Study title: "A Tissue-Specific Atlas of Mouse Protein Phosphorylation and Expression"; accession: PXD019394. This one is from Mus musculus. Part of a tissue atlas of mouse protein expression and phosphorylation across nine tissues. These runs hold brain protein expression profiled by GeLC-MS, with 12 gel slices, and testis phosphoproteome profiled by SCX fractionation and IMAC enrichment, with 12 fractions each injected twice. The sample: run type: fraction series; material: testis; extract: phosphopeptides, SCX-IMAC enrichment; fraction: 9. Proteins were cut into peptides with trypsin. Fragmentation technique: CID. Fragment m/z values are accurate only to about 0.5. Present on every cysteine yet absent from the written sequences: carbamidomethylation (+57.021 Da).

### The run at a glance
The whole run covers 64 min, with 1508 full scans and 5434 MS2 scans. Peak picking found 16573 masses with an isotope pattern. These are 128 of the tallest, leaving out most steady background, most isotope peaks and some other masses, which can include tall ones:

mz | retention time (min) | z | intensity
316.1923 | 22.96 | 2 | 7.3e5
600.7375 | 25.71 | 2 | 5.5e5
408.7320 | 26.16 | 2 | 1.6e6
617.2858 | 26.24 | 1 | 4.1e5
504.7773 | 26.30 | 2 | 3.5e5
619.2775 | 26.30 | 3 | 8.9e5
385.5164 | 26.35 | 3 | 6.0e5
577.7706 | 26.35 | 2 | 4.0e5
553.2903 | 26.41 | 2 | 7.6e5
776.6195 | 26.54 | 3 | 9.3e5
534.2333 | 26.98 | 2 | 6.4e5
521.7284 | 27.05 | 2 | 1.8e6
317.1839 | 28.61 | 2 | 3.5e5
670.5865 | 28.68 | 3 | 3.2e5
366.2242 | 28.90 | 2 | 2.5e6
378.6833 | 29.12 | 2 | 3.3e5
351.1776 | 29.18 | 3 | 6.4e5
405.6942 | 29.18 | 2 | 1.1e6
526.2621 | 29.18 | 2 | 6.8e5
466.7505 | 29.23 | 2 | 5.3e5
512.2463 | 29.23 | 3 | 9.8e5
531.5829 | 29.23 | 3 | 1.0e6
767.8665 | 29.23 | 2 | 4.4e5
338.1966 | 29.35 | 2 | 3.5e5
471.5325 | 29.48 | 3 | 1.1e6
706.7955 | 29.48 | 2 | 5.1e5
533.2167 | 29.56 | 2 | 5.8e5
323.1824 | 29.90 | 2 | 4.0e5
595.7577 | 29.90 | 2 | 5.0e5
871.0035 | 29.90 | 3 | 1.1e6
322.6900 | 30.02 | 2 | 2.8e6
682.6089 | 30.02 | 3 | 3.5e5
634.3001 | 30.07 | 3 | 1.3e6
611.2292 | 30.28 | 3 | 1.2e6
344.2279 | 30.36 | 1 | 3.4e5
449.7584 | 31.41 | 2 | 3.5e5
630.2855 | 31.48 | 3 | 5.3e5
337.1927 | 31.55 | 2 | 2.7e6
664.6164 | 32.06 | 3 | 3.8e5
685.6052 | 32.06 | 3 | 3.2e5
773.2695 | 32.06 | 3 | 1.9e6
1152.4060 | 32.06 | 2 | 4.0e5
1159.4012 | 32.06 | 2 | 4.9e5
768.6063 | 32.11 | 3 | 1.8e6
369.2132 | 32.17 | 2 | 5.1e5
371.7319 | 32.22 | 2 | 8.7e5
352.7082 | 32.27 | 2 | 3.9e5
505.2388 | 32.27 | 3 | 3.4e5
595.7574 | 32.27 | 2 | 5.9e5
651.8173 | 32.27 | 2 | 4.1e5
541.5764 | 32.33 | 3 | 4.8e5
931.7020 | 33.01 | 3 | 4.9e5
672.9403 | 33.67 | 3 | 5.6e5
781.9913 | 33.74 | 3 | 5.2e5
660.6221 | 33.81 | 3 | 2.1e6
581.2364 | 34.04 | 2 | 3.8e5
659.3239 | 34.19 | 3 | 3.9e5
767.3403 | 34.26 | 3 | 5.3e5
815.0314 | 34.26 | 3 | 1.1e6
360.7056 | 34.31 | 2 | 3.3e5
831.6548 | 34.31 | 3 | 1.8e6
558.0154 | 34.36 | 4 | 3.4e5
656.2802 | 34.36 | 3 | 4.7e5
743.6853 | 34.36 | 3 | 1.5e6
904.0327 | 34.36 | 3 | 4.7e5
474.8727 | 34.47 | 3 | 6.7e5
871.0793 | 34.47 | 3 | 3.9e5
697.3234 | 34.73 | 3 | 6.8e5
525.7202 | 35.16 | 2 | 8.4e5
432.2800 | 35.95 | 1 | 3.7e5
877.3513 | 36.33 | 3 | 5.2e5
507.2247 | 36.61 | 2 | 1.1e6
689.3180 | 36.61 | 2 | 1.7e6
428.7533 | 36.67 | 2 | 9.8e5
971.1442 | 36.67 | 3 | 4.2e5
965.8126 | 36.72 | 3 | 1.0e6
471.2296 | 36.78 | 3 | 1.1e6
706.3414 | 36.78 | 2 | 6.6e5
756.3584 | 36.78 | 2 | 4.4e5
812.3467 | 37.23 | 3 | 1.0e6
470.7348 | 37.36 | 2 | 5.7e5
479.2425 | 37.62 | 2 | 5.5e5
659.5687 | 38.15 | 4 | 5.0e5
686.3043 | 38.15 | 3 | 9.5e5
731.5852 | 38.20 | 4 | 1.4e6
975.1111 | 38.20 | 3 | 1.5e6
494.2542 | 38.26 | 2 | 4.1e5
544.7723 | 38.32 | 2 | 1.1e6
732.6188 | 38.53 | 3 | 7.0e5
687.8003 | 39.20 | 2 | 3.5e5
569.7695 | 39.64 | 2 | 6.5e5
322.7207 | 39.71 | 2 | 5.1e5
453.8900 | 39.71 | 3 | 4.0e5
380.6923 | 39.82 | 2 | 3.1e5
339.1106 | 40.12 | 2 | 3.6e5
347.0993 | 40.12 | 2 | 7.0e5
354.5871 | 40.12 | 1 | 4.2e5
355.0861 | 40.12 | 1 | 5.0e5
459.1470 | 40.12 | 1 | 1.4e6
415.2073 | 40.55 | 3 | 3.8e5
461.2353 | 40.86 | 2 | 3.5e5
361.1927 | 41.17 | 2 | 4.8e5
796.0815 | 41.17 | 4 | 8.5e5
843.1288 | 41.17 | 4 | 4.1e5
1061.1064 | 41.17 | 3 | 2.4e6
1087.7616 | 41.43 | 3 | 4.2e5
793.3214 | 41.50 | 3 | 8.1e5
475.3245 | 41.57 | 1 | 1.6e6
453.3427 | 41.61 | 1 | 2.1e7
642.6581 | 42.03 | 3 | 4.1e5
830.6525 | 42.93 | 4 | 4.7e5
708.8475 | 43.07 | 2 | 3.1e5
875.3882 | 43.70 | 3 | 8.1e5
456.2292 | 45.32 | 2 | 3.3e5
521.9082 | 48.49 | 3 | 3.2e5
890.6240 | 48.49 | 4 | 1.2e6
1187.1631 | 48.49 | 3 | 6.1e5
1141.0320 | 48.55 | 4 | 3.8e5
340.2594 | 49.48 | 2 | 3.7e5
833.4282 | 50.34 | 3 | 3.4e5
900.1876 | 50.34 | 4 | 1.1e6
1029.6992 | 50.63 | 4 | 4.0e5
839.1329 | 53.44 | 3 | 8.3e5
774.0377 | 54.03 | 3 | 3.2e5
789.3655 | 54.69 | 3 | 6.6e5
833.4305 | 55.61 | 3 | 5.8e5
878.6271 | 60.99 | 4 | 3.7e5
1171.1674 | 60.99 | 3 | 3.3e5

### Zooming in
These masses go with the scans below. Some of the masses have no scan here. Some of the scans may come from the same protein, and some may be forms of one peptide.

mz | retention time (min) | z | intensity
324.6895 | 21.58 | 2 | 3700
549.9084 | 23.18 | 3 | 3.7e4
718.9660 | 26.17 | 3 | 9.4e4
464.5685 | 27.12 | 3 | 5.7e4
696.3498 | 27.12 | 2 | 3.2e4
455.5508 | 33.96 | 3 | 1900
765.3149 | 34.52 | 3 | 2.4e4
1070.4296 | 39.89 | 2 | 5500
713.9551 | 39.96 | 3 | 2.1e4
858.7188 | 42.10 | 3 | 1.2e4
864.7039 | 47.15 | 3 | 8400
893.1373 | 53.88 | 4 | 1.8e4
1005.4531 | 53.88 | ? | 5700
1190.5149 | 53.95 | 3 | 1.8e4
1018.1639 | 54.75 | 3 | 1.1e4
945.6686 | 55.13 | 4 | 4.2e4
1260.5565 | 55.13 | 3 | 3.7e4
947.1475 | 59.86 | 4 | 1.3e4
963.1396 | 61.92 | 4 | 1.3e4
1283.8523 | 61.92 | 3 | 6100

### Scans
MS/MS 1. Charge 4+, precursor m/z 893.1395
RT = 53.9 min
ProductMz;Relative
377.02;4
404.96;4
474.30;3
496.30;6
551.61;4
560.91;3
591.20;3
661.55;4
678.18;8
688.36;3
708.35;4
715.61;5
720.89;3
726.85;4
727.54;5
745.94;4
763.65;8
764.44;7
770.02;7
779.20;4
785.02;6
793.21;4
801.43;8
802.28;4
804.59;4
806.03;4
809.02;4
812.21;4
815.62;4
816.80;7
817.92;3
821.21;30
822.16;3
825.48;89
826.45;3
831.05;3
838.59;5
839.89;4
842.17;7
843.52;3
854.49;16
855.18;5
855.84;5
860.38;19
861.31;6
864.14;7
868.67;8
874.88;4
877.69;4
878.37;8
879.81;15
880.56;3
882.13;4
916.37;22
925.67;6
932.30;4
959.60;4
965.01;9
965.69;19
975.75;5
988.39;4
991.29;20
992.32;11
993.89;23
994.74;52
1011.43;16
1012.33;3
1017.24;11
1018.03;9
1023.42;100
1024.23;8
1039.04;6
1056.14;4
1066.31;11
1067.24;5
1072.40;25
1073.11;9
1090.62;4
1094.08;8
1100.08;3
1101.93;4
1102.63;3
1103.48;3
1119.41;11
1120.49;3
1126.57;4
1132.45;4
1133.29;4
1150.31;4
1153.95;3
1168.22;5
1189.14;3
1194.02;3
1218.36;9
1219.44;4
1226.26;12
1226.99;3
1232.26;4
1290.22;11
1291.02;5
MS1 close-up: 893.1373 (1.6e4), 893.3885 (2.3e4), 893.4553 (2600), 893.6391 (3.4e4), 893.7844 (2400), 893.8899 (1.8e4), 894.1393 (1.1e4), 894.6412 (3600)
Likeliest peptide: S[+79.9663]STFSSFDNDIENHLIGGHNVVQPTDMEENR
Reliability: 35%
Alternatives: SSTFS[+79.9663]SFDNDIENHLIGGHNVVQPTDMEENR 20%; SS[+79.9663]TFSSFDNDIENHLIGGHNVVQPTDMEENR 15%; SSTFSS[+79.9663]FDNDIENHLIGGHNVVQPTDMEENR 15%
Source protein: TBC1 domain family member 1 (Tbc1d1, Q60949)
Annotated peaks (first sequence):
m/z 678.18: y(5)
m/z 763.65: y(20)^3
m/z 793.21: y(6)
m/z 801.43: y(21)^3
m/z 860.38: b(23)^3 or b(24)-H3PO4^3
m/z 868.67: precursor-H3PO4^4
m/z 916.37: y(24)^3
m/z 965.01: b(26)^3 or y(25)^3
m/z 991.29: y(8)
m/z 992.32: y(8) iso1
m/z 1023.42: y(18)^2
m/z 1119.41: y(9)
m/z 1120.49: y(9) iso1
m/z 1168.22: b(10)
m/z 1218.36: y(10)
m/z 1219.44: y(10) iso1
m/z 1226.26: b(22)^2
m/z 1290.22: b(23)^2

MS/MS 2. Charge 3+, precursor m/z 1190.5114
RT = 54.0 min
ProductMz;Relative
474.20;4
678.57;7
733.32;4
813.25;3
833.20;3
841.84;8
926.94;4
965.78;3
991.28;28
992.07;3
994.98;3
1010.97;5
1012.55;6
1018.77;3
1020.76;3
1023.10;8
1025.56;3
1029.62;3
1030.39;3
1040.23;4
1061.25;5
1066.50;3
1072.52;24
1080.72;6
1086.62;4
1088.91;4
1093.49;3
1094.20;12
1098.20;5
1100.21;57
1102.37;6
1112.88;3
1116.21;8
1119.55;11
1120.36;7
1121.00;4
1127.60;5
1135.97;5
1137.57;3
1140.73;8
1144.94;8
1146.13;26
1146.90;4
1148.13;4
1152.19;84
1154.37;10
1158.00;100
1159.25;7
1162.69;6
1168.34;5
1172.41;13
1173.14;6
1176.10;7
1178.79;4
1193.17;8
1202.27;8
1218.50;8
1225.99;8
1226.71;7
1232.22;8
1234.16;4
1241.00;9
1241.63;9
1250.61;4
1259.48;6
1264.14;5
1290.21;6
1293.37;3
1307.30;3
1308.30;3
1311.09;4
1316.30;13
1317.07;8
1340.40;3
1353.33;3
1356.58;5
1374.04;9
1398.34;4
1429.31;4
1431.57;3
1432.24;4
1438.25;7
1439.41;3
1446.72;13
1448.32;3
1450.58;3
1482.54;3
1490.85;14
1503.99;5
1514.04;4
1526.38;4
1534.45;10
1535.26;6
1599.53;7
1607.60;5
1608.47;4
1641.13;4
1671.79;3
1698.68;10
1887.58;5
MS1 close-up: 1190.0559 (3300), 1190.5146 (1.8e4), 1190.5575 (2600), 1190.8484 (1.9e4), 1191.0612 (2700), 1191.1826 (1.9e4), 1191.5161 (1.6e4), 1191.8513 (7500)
Likeliest peptide: S[+79.9663]STFSSFDNDIENHLIGGHNVVQPTDMEENR
Reliability: 50%
Alternatives: SS[+79.9663]TFSSFDNDIENHLIGGHNVVQPTDMEENR 30%; SST[+79.9663]FSSFDNDIENHLIGGHNVVQPTDMEENR 15%
Source protein: TBC1 domain family member 1 (Tbc1d1, Q60949)
Annotated peaks (first sequence):
m/z 841.84: y(15)^2
m/z 991.28: y(8)
m/z 1023.10: y(27)^3 or y(18)^2
m/z 1080.72: y(19)^2
m/z 1100.21: b(30)-H3PO4^3 or y(29)-H2O^3
m/z 1119.55: y(9)
m/z 1120.36: y(9) iso1
m/z 1144.94: y(20)^2
m/z 1158.00: precursor-H3PO4^3
m/z 1168.34: b(10)
m/z 1218.50: y(10)
m/z 1225.99: b(22)^2
m/z 1241.00: b(23)-H3PO4^2
m/z 1316.30: y(23)^2
m/z 1340.40: b(25)-H3PO4^2
m/z 1374.04: y(24)^2
m/z 1431.57: y(12)
m/z 1446.72: b(26)^2
m/z 1490.85: y(26)^2
m/z 1534.45: y(27)^2
m/z 1698.68: b(30)^2

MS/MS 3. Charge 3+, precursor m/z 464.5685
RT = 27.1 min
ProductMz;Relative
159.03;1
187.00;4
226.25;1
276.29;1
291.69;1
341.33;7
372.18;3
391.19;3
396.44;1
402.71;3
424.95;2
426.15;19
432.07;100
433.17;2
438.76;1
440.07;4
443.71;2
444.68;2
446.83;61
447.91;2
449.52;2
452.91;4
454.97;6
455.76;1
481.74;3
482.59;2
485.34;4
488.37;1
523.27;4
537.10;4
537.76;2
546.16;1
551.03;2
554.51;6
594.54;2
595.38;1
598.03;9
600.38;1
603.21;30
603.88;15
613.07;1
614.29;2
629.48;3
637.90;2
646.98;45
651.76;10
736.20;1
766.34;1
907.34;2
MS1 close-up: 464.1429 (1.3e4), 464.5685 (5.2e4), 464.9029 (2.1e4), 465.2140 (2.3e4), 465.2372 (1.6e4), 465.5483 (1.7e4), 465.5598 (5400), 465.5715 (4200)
Likeliest peptide: VSDQNS[+79.9663]PVLPKK
Reliability: 99%
Source protein: Ubiquitin carboxyl-terminal hydrolase 24 (Usp24, B1AY13)
Annotated peaks:
m/z 187.00: b(2)
m/z 341.33: y(6)^2
m/z 372.18: y(3)
m/z 402.71: y(10)^3
m/z 424.95: y(7)^2
m/z 432.07: precursor-H3PO4^3
m/z 481.74: y(8)^2
m/z 485.34: y(4)
m/z 554.51: y(10)-H3PO4^2
m/z 598.03: y(11)-H3PO4^2
m/z 603.21: y(10)^2
m/z 646.98: y(11)^2

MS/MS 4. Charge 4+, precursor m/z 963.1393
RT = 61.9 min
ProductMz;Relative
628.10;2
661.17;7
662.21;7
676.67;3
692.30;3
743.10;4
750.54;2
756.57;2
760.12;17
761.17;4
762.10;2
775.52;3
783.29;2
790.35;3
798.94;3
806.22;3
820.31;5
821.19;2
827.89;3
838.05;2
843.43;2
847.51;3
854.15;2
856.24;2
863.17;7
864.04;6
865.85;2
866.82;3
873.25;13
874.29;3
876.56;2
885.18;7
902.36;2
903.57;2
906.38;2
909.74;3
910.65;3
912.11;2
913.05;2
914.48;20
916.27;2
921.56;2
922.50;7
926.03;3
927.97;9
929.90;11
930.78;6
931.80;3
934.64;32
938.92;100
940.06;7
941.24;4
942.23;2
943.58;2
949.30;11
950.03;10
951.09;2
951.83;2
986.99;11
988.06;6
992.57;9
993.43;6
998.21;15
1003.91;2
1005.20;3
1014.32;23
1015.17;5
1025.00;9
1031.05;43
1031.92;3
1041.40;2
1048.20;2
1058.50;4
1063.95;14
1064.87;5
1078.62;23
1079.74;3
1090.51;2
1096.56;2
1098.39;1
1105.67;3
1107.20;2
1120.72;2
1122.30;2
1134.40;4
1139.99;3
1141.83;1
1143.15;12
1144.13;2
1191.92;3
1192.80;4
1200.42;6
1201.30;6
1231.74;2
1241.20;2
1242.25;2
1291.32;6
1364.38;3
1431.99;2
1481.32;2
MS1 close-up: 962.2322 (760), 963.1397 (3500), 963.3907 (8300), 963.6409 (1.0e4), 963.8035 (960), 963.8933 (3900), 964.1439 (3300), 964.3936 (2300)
Likeliest peptide: NHT[+79.9663]PMVINS[+79.9663]DT[+79.9663]DEEEEEEEEEVSAALTLAHLK
Reliability: 90%
Source protein: a variant or close relative of Mediator of DNA damage checkpoint protein 1 (Mdc1, Q5PSV9)
Annotated peaks:
m/z 661.17: b(5)
m/z 760.12: b(6)
m/z 761.17: b(6) iso1
m/z 863.17: b(14)-H3PO4^2
m/z 873.25: b(7)
m/z 874.29: b(7) iso1
m/z 927.97: b(15)-H3PO4^2
m/z 938.92: precursor-H3PO4^4
m/z 992.57: b(16)-H3PO4^2
m/z 998.21: y(26)-H3PO4^3
m/z 1014.32: y(18)^2
m/z 1031.05: y(26)^3
m/z 1063.95: y(27)^3
m/z 1078.62: y(19)^2
m/z 1143.15: y(20)^2
m/z 1431.99: y(24)^2

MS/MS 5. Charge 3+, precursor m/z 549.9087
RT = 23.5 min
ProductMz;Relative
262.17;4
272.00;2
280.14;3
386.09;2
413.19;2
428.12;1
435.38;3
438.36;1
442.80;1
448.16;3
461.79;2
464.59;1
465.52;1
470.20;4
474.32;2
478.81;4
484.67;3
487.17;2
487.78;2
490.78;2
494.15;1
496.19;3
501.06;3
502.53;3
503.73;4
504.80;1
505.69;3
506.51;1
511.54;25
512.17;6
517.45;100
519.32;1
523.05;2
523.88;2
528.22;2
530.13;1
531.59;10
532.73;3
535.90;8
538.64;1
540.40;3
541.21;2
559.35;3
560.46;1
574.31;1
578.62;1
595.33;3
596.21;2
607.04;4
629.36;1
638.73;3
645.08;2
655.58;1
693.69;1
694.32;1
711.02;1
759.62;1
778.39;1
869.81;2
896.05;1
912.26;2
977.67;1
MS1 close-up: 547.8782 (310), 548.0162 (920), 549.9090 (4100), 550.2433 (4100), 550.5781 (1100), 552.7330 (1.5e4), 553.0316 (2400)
Likeliest peptide: S[+79.9663]TS[+79.9663]KSKPNVPAESR
Reliability: 25%
Alternatives: S[+79.9663]TSKS[+79.9663]KPNVPAESR 20%; STS[+79.9663]KS[+79.9663]KPNVPAESR 15%; S[+79.9663]T[+79.9663]SKSKPNVPAESR 10%; anything else 30%
Source protein: Serine/arginine-rich splicing factor 4 (Srsf4, Q8VE97), if the peptide is right
Annotated peaks (first sequence):
m/z 262.17: y(2)
m/z 280.14: y(5)^2
m/z 435.38: y(8)^2
m/z 517.45: precursor-H3PO4^3
m/z 559.35: y(5)
m/z 560.46: y(5) iso1
m/z 607.04: y(11)^2

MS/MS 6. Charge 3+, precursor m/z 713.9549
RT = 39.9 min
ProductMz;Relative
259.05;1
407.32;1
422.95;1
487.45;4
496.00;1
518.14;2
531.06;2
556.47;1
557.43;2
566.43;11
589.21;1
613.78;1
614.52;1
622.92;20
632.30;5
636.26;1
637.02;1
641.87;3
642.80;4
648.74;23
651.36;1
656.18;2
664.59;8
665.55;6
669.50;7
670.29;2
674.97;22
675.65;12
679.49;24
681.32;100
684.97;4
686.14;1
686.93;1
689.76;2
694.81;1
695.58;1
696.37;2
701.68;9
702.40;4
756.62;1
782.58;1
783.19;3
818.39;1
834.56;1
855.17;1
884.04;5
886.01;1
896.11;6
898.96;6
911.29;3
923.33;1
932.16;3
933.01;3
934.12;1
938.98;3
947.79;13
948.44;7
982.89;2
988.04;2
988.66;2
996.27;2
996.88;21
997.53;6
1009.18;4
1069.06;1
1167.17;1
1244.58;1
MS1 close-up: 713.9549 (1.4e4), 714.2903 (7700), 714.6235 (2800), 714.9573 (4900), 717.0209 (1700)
Likeliest peptide: LKSDHTYQSALLS[+79.9663]GS[+79.9663]DEE
Reliability: 99%
Source protein: Transmembrane protein 45B (Tmem45b, Q8VCZ2)
Annotated peaks:
m/z 487.45: b(8)^2
m/z 531.06: b(9)^2
m/z 566.43: b(10)^2
m/z 622.92: b(11)^2
m/z 679.49: b(12)^2
m/z 681.32: precursor-H3PO4^3
m/z 684.97: y(6)-H3PO4
m/z 686.14: y(6)-H3PO4 iso1
m/z 783.19: y(6)
m/z 896.11: y(7)
m/z 911.29: y(8)-H3PO4
m/z 947.79: b(17)-H3PO4^2
m/z 988.04: b(17)-H2O^2
m/z 996.88: b(17)^2
m/z 1009.18: y(8)

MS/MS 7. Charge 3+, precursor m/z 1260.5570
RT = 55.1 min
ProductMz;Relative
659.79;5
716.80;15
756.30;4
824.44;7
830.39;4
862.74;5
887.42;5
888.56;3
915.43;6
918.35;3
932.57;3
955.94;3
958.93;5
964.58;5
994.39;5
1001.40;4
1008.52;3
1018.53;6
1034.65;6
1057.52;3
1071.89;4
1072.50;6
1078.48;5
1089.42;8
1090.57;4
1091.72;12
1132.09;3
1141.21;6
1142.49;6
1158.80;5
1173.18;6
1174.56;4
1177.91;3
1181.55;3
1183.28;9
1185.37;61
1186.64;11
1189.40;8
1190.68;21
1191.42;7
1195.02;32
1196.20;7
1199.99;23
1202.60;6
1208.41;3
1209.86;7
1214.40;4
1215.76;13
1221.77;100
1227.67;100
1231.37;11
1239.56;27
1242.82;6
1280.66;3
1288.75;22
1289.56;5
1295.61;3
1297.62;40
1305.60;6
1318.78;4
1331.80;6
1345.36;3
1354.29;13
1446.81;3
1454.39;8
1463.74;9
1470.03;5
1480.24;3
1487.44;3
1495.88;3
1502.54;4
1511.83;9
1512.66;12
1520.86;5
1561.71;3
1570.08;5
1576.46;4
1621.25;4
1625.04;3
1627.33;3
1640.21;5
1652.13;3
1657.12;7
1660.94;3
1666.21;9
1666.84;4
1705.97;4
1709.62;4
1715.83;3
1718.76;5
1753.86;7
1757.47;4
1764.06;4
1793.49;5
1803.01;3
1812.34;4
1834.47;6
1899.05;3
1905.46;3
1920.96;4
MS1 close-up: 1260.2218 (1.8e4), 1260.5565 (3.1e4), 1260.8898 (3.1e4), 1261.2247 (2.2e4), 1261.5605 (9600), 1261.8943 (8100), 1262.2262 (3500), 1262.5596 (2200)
Likeliest peptide: HNLFEDNMALPSES[+79.9663]VSS[+79.9663]LTDLKTAMGSNQASPAR at M+1
Reliability: 45%
Alternatives: HNLFEDNMALPS[+79.9663]ESVSS[+79.9663]LTDLKTAMGSNQASPAR at M+1 25%; HNLFEDNMALPSES[+79.9663]VS[+79.9663]SLTDLKTAMGSNQASPAR at M+1 15%; HNLFEDNMALPS[+79.9663]ESVS[+79.9663]SLTDLKTAMGSNQASPAR at M+1 5%
Source protein: Protein Niban 1 (Niban1, Q3UW53)
Annotated peaks (first sequence):
m/z 716.80: y(14)^2
m/z 756.30: b(6)
m/z 830.39: y(8)
m/z 887.42: y(9)
m/z 888.56: y(9) iso1
m/z 1018.53: y(10)
m/z 1089.42: y(11)
m/z 1090.57: y(11) iso1
m/z 1174.56: b(20)^2
m/z 1185.37: b(10)
m/z 1190.68: y(12)
m/z 1199.99: y(23)-H3PO4^2
m/z 1221.77: b(21)-H2O^2
m/z 1227.67: precursor-H3PO4^3
m/z 1231.37: b(21)^2
m/z 1288.75: y(24)-H2O^2
m/z 1297.62: y(24)^2
m/z 1354.29: y(25)^2
m/z 1512.66: y(28)^2
m/z 1666.21: b(30)-H2O^2

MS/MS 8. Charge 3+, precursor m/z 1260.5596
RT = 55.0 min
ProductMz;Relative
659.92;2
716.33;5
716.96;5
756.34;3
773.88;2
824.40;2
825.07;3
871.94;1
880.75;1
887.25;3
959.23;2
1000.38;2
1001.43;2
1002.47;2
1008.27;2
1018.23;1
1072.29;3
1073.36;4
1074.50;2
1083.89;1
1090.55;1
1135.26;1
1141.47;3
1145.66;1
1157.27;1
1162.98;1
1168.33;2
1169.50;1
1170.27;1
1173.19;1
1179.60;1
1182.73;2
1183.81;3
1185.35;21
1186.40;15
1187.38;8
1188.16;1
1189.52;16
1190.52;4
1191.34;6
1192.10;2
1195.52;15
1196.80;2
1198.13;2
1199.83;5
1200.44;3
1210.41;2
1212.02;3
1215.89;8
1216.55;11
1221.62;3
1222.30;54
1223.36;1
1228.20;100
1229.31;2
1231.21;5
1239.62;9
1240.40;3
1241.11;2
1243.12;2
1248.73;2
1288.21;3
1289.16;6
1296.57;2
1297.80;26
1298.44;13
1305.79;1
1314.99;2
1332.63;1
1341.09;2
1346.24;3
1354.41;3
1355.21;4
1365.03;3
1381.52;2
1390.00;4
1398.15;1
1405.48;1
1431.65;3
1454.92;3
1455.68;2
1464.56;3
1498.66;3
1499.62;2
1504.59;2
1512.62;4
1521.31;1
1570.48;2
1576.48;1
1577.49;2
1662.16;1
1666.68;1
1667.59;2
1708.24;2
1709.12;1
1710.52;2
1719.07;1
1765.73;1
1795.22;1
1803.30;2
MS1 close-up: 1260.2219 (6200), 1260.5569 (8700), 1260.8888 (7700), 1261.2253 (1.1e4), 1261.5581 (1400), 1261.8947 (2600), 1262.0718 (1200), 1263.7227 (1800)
Likeliest peptide: HNLFEDN[+0.9840]MALPSES[+79.9663]VSS[+79.9663]LTDLKTAMGSNQASPAR
Reliability: 85%
Alternatives: anything else 15%
Source protein: Protein Niban 1 (Niban1, Q3UW53)
Annotated peaks:
m/z 659.92: y(13)^2
m/z 716.33: y(14)^2
m/z 756.34: b(6)
m/z 773.88: y(15)^2
m/z 887.25: y(9)
m/z 1002.47: b(8)
m/z 1073.36: b(9)
m/z 1074.50: b(9) iso1
m/z 1222.30: b(21)-H2O^2
m/z 1228.20: precursor-H3PO4^3
m/z 1297.80: y(24)^2
m/z 1346.24: b(23)^2
m/z 1431.65: y(14)
m/z 1512.62: y(28)^2
m/z 1667.59: b(15)-H3PO4
m/z 1803.30: b(33)^2

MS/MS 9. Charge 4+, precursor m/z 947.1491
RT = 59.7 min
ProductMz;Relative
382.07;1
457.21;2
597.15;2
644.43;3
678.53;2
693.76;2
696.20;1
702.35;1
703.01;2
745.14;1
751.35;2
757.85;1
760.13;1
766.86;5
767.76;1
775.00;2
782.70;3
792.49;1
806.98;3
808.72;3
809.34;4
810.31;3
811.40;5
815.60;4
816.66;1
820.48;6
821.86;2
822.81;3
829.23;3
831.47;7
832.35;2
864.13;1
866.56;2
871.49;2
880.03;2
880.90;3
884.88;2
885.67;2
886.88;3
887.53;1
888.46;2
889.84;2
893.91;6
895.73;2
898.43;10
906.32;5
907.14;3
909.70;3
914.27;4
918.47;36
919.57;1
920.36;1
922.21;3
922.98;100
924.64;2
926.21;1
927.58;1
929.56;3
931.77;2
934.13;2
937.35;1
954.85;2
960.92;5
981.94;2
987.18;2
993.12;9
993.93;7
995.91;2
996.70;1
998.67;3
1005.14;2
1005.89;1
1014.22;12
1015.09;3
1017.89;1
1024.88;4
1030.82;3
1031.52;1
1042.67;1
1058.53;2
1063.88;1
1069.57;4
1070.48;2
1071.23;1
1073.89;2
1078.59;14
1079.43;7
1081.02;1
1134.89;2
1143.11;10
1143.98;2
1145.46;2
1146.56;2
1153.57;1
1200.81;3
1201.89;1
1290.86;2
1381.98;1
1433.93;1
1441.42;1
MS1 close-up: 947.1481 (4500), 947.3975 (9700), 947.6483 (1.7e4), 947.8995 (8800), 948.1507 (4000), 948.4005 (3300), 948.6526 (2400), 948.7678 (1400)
Against scan 4, the neutral mass is about 63.96 Da lighter. Shared peaks include scan 4's y(18)^2, y(19)^2 and y(20)^2. Shifted by that mass: that scan's b(7) to 809.34.
Likeliest peptide: NHTPM[+15.9949]VINS[+79.9663]DT[+79.9663]DEEEEEEEEEVSAALTLAHLK
Reliability: 80%
Alternatives: NHT[+79.9663]PM[+15.9949]VINS[+79.9663]DTDEEEEEEEEEVSAALTLAHLK 15%
Source protein: a variant or close relative of Mediator of DNA damage checkpoint protein 1 (Mdc1, Q5PSV9)
Annotated peaks (first sequence):
m/z 766.86: b(13)-H3PO4^2
m/z 809.34: b(7)
m/z 810.31: b(7) iso1
m/z 831.47: b(14)-H3PO4^2
m/z 884.88: y(16)^2
m/z 895.73: b(15)-H3PO4^2
m/z 922.98: precursor-H3PO4^4
m/z 993.12: y(25)^3
m/z 1014.22: y(18)^2
m/z 1078.59: y(19)^2
m/z 1143.11: y(20)^2

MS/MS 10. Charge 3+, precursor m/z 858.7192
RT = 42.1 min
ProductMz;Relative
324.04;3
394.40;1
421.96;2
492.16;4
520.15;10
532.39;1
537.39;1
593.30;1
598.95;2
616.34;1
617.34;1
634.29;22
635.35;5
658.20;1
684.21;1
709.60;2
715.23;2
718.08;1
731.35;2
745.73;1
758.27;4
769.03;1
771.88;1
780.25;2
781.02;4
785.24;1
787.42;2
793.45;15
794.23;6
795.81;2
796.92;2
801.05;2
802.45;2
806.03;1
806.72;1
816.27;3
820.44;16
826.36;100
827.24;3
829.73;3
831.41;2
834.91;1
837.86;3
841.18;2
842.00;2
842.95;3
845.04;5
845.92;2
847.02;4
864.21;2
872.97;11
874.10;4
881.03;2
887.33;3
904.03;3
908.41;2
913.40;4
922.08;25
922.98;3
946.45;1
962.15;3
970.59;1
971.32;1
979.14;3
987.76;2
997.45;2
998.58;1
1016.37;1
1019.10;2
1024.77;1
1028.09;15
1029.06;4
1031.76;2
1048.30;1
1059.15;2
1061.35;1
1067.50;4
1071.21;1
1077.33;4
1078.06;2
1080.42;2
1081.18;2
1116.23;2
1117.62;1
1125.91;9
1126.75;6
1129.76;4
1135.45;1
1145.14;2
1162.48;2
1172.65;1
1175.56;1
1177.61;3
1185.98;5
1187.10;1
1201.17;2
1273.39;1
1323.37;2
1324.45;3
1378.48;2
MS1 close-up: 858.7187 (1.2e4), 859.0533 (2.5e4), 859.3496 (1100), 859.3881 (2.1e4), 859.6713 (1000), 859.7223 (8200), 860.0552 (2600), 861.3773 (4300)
Likeliest peptide: RS[+79.9663]PVPGQSGLHSEFEAT[+79.9663]PGYIGK
Reliability: 99%
Source protein: Isoform 2 of Telomere repeats-binding bouquet formation protein 1 (Terb1, Q8C0V1-2)
Annotated peaks:
m/z 324.04: b(2)
m/z 520.15: b(4)
m/z 598.95: b(11)^2
m/z 634.29: y(6)
m/z 635.35: y(6) iso1
m/z 731.35: b(14)-H3PO4^2
m/z 826.36: precursor-H3PO4^3
m/z 831.41: b(16)-H3PO4^2
m/z 837.86: y(16)-H3PO4^2
m/z 845.04: b(15)^2
m/z 922.08: b(17)-H3PO4^2
m/z 979.14: y(19)-H3PO4^2
m/z 997.45: y(9)-H2O
m/z 998.58: y(9)-H2O iso1
m/z 1028.09: y(19)^2
m/z 1125.91: y(21)^2
m/z 1129.76: b(20)^2
m/z 1185.98: b(21)^2

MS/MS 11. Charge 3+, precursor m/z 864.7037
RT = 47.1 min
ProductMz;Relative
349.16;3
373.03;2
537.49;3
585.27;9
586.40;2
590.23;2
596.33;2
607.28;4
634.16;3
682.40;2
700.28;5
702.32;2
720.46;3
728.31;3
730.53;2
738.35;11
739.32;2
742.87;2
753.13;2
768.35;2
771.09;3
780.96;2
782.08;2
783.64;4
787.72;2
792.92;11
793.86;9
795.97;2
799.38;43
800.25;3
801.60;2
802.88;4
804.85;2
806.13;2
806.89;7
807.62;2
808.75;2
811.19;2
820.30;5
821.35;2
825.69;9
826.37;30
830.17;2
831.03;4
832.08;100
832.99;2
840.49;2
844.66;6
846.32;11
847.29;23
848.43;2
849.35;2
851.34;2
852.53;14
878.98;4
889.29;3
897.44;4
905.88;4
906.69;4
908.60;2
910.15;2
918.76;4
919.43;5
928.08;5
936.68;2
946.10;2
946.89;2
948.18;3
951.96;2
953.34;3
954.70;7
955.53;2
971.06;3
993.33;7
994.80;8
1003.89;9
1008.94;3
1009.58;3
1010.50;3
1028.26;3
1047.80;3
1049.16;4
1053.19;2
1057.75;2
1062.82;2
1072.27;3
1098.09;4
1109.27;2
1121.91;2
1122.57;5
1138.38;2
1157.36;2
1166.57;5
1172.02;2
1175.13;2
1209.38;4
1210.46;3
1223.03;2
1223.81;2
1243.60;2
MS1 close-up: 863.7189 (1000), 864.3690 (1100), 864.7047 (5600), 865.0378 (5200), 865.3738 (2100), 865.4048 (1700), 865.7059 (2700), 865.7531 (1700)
Likeliest peptide: IRECSSSS[+79.9663]PVAEAEGTIMEESSR
Reliability: 65%
Alternatives: IRECS[+79.9663]SSSPVAEAEGTIMEESSR 15%; IRECSS[+79.9663]SSPVAEAEGTIMEESSR 10%; IRECSSS[+79.9663]SPVAEAEGTIMEESSR 10%
Source protein: E3 ubiquitin-protein ligase UBR2 (Ubr2, Q6WKZ8)
Annotated peaks (first sequence):
m/z 349.16: y(3)
m/z 607.28: y(5)
m/z 738.35: y(6)
m/z 739.32: y(6) iso1
m/z 820.30: b(7)
m/z 821.35: b(7) iso1
m/z 832.08: precursor-H3PO4^3
m/z 878.98: b(17)-H3PO4^2
m/z 889.29: b(8)-H3PO4
m/z 1138.38: y(10)

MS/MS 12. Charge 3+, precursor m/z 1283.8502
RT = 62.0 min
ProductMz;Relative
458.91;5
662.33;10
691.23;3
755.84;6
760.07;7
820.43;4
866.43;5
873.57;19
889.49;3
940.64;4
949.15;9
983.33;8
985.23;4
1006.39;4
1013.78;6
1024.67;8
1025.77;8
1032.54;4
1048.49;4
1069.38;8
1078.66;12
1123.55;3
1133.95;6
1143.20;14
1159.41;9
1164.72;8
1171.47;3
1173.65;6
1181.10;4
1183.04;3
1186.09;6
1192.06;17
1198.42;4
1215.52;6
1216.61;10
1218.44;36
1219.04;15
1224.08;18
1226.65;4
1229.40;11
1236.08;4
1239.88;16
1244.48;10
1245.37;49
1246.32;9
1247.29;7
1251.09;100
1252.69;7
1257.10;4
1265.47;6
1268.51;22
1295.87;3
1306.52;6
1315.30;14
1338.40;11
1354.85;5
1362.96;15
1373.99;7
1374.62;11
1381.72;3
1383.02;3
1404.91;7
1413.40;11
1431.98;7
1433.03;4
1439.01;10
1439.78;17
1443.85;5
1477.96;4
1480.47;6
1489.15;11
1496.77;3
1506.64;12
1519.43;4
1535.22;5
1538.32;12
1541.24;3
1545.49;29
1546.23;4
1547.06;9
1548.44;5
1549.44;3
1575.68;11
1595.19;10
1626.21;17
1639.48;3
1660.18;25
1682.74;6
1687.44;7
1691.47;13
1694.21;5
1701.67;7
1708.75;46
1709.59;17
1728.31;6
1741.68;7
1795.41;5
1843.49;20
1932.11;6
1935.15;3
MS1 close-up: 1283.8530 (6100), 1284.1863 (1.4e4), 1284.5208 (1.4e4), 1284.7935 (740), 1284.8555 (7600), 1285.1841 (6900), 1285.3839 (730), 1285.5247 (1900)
Same neutral mass as scan 4, in a different charge state and at about the same time. The peaks in common include scan 4's b(7), y(19)^2, y(20)^2 and y(24)^2.
Likeliest peptide: NHT[+79.9663]PMVINS[+79.9663]DT[+79.9663]DEEEEEEEEEVSAALTLAHLK
Reliability: 90%
Source protein: a variant or close relative of Mediator of DNA damage checkpoint protein 1 (Mdc1, Q5PSV9)
Annotated peaks:
m/z 662.33: b(6)-H3PO4
m/z 820.43: y(15)^2
m/z 866.43: y(8)
m/z 873.57: b(7)
m/z 889.49: b(8)-H3PO4
m/z 1024.67: y(10)
m/z 1078.66: y(19)^2
m/z 1123.55: y(11)
m/z 1143.20: y(20)^2
m/z 1171.47: b(10)-H3PO4
m/z 1186.09: b(19)-H3PO4^2
m/z 1251.09: precursor-H3PO4^3
m/z 1252.69: y(12)
m/z 1315.30: b(21)-H3PO4^2
m/z 1381.72: y(13)
m/z 1383.02: y(24)-H3PO4^2
m/z 1413.40: b(22)^2
m/z 1431.98: y(24)^2
m/z 1443.85: b(24)-H3PO4^2
m/z 1489.15: y(25)^2
m/z 1496.77: y(26)-H3PO4^2
m/z 1545.49: y(26)^2
m/z 1548.44: b(12)-NH3
m/z 1549.44: b(12)-NH3 iso1
m/z 1575.68: b(26)-H2O^2
m/z 1595.19: y(27)^2
m/z 1626.21: b(27)-H2O^2
m/z 1660.18: y(29)-H3PO4^2
m/z 1691.47: b(28)^2
m/z 1708.75: y(29)^2
m/z 1843.49: b(31)-H2O^2

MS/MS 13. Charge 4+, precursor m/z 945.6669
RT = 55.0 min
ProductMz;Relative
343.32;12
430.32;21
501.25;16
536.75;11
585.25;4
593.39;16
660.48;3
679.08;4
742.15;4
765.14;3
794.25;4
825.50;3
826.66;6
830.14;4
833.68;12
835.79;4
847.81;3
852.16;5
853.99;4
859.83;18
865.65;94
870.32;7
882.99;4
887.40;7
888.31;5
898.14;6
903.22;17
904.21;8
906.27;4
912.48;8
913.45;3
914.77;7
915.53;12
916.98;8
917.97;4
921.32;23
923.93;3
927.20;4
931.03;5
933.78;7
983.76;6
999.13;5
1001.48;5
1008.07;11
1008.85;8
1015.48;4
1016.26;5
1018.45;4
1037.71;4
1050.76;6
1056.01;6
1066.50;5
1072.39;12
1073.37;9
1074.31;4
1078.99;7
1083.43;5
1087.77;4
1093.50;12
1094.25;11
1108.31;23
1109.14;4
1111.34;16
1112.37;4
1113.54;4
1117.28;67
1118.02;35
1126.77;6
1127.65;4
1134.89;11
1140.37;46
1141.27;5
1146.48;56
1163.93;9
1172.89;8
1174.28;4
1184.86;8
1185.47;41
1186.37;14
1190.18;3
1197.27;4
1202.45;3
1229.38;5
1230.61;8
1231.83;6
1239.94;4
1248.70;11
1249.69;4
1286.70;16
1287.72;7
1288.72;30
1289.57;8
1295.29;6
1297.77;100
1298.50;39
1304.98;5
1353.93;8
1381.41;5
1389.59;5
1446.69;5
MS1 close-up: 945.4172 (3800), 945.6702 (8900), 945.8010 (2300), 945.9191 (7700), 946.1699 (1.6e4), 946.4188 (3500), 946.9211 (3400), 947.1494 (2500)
Likeliest peptide: HNLFEDNMALPSES[+79.9663]VSS[+79.9663]LTDLKTAMGSNQASPAR at M+1
Reliability: 25%
Alternatives: HNLFEDNMALPS[+79.9663]ESVSS[+79.9663]LTDLKTAMGSNQASPAR at M+1 15%; HNLFEDNMALPSES[+79.9663]VS[+79.9663]SLTDLKTAMGSNQASPAR at M+1 10%; HNLFEDNMALPSES[+79.9663]VSSLTDLKT[+79.9663]AMGSNQASPAR at M+1 10%; anything else 40%
Source protein: Protein Niban 1 (Niban1, Q3UW53), if the peptide is right
Annotated peaks (first sequence):
m/z 343.32: y(3)
m/z 430.32: y(4)
m/z 501.25: y(5)
m/z 536.75: b(9)^2
m/z 593.39: b(10)^2
m/z 865.65: y(24)^3
m/z 870.32: b(7)
m/z 887.40: y(9)
m/z 888.31: y(9) iso1
m/z 903.22: y(25)^3
m/z 1008.07: y(19)^2
m/z 1018.45: y(10)
m/z 1066.50: b(18)^2
m/z 1072.39: b(9)
m/z 1073.37: b(9) iso1
m/z 1093.50: b(29)^3
m/z 1117.28: b(19)^2 or b(30)^3
m/z 1185.47: b(10)
m/z 1186.37: b(10) iso1
m/z 1248.70: y(24)-H3PO4^2
m/z 1288.72: y(24)-H2O^2
m/z 1297.77: y(24)^2
m/z 1353.93: y(25)^2
m/z 1389.59: y(26)^2

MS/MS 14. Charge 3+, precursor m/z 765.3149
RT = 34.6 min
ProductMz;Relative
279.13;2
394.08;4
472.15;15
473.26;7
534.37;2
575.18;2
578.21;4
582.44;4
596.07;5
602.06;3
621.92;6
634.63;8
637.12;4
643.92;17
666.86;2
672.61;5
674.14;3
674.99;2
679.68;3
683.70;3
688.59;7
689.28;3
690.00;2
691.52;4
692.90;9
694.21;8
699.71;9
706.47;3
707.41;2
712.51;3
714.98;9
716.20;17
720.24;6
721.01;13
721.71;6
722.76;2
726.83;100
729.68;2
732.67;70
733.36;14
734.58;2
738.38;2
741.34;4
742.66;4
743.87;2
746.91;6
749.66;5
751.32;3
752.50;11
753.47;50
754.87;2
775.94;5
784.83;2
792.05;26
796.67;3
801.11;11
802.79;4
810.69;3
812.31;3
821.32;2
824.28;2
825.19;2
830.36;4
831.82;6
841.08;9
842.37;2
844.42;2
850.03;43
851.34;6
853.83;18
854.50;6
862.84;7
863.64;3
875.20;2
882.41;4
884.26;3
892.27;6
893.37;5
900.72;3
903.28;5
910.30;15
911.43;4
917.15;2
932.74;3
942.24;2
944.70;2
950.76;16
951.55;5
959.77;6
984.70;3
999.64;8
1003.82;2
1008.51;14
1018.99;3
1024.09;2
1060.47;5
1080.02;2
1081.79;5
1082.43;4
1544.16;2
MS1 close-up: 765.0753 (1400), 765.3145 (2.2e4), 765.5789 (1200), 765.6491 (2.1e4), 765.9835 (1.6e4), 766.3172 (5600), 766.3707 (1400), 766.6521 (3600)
Likeliest peptide: MFDTTPHSGRSS[+79.9663]PSSS[+79.9663]PSLR
Reliability: 50%
Alternatives: MFDTTPHSGRS[+79.9663]SPSSS[+79.9663]PSLR 15%; MFDTTPHSGRSS[+79.9663]PS[+79.9663]SSPSLR 10%; MFDTTPHSGRSS[+79.9663]PSS[+79.9663]SPSLR 5%; anything else 20%
Source protein: Protein Aster-A (Gramd1a, Q8VEF1)
Annotated peaks (first sequence):
m/z 279.13: b(2)
m/z 394.08: b(3)
m/z 472.15: y(4)
m/z 578.21: b(5)-H2O
m/z 596.07: b(5)
m/z 634.63: b(17)-H2O^3 or y(17)^3
m/z 643.92: b(12)-H3PO4^2
m/z 692.90: b(12)^2
m/z 741.34: b(13)^2
m/z 752.50: y(14)-H3PO4^2
m/z 801.11: y(14)^2 or y(15)-H3PO4^2
m/z 830.36: b(7)
m/z 841.08: y(15)-H2O^2 or y(15)-NH3^2
m/z 850.03: y(15)^2
m/z 851.34: y(16)-H3PO4^2
m/z 862.84: b(16)-H3PO4^2
m/z 910.30: y(8)
m/z 917.15: b(8)
m/z 950.76: y(17)^2
m/z 1008.51: y(18)^2

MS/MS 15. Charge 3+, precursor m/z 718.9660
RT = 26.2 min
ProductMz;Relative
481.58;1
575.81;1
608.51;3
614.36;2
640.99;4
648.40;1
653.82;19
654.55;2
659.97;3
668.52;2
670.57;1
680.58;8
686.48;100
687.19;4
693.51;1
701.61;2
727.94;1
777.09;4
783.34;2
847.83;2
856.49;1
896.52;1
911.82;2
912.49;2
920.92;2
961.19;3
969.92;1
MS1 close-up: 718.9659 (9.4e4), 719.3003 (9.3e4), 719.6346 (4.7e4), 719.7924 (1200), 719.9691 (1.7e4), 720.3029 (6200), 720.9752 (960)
Likeliest peptide: SEEEQS[+79.9663]SAS[+79.9663]VKKDETNVK
Reliability: 45%
Alternatives: SEEEQSS[+79.9663]AS[+79.9663]VKKDETNVK 15%; SEEEQS[+79.9663]S[+79.9663]ASVKKDETNVK 15%; SEEEQS[+79.9663]SASVKKDET[+79.9663]NVK 5%; anything else 20%
Source protein: Heterogeneous nuclear ribonucleoproteins C1/C2 (Hnrnpc, Q9Z204)
Annotated peaks (first sequence):
m/z 686.48: precursor-H3PO4^3
m/z 687.19: y(6)-H2O
m/z 777.09: y(13)^2
m/z 847.83: b(14)^2
m/z 920.92: y(16)-H3PO4^2

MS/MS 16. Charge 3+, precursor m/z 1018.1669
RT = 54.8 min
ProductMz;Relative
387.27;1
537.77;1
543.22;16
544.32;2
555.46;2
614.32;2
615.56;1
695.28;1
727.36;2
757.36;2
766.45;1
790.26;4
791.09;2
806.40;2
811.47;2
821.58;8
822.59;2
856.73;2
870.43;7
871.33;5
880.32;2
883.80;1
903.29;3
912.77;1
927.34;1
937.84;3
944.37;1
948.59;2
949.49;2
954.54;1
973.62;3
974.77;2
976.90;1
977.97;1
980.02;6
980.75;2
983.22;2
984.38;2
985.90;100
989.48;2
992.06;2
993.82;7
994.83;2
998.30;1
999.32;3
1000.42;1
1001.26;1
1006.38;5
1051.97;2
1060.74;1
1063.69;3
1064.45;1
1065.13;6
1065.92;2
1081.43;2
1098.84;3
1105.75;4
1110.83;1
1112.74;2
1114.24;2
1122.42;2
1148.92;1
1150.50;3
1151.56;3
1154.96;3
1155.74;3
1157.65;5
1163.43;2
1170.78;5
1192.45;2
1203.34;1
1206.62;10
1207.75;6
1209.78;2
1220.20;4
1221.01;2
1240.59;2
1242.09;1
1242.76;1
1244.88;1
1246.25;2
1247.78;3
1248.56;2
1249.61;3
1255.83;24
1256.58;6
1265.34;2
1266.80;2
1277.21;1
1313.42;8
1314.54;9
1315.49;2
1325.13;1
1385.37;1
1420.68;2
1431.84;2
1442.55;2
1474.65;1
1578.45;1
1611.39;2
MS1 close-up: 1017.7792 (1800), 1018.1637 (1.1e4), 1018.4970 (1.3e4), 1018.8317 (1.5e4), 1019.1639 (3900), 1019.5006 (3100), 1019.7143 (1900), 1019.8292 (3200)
Likeliest peptide: [-17.0265]-QQIAMSAIVRS[+79.9663]PEHQPSAMSLLAPPSSR
Reliability: 98%
Source protein: Citron Rho-interacting kinase (Cit, P49025)
Annotated peaks:
m/z 543.22: y(5)
m/z 544.32: y(5) iso1
m/z 614.32: y(6)
m/z 790.26: y(15)^2
m/z 821.58: b(15)-H3PO4^2
m/z 903.29: y(17)^2
m/z 985.90: precursor-H3PO4^3
m/z 1114.24: y(20)^2
m/z 1150.50: b(11)-H3PO4
m/z 1170.78: y(21)^2
m/z 1220.20: b(22)^2
m/z 1247.78: b(12)-H3PO4
m/z 1249.61: y(23)^2
m/z 1255.83: b(23)^2

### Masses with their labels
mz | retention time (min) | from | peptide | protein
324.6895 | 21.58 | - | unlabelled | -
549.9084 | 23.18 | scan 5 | S[+79.9663]TS[+79.9663]KSKPNVPAESR (only a guess) | Srsf4, if the peptide is right
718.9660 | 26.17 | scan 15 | SEEEQS[+79.9663]SAS[+79.9663]VKKDETNVK (site uncertain) | Hnrnpc
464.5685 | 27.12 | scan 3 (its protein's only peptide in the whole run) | VSDQNS[+79.9663]PVLPKK | Usp24 (rests on one peptide)
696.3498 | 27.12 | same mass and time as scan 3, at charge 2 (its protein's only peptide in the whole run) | VSDQNS[+79.9663]PVLPKK | Usp24 (rests on one peptide)
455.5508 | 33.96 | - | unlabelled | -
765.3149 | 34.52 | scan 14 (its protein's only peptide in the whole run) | MFDTTPHSGRSS[+79.9663]PSSS[+79.9663]PSLR (site uncertain) | Gramd1a (rests on one peptide)
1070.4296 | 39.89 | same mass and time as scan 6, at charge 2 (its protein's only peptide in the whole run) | LKSDHTYQSALLS[+79.9663]GS[+79.9663]DEE | Tmem45b (rests on one peptide)
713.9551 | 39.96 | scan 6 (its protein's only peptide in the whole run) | LKSDHTYQSALLS[+79.9663]GS[+79.9663]DEE | Tmem45b (rests on one peptide)
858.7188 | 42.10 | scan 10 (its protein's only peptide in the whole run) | RS[+79.9663]PVPGQSGLHSEFEAT[+79.9663]PGYIGK | Terb1 (rests on one peptide)
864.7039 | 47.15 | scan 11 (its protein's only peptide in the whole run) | IRECSSSS[+79.9663]PVAEAEGTIMEESSR (site uncertain) | Ubr2 (rests on one peptide)
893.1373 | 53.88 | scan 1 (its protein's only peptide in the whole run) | S[+79.9663]STFSSFDNDIENHLIGGHNVVQPTDMEENR (site uncertain) | Tbc1d1 (rests on one peptide)
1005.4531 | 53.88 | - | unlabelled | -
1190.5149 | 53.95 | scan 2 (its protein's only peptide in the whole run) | S[+79.9663]STFSSFDNDIENHLIGGHNVVQPTDMEENR (site uncertain) | Tbc1d1 (rests on one peptide)
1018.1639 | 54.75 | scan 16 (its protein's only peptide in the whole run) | [-17.0265]-QQIAMSAIVRS[+79.9663]PEHQPSAMSLLAPPSSR | Cit (rests on one peptide)
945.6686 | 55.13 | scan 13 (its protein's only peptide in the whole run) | HNLFEDNMALPSES[+79.9663]VSS[+79.9663]LTDLKTAMGSNQASPAR at M+1 (only a guess) | Niban1, if the peptide is right (rests on one peptide)
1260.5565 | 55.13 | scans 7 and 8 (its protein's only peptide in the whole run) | HNLFEDN[+0.9840]MALPSES[+79.9663]VSS[+79.9663]LTDLKTAMGSNQASPAR | Niban1 (rests on one peptide)
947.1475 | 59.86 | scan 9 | NHTPM[+15.9949]VINS[+79.9663]DT[+79.9663]DEEEEEEEEEVSAALTLAHLK (site uncertain) | a variant or close relative of Mdc1
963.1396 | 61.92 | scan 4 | NHT[+79.9663]PMVINS[+79.9663]DT[+79.9663]DEEEEEEEEEVSAALTLAHLK | a variant or close relative of Mdc1
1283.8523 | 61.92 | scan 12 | NHT[+79.9663]PMVINS[+79.9663]DT[+79.9663]DEEEEEEEEEVSAALTLAHLK | a variant or close relative of Mdc1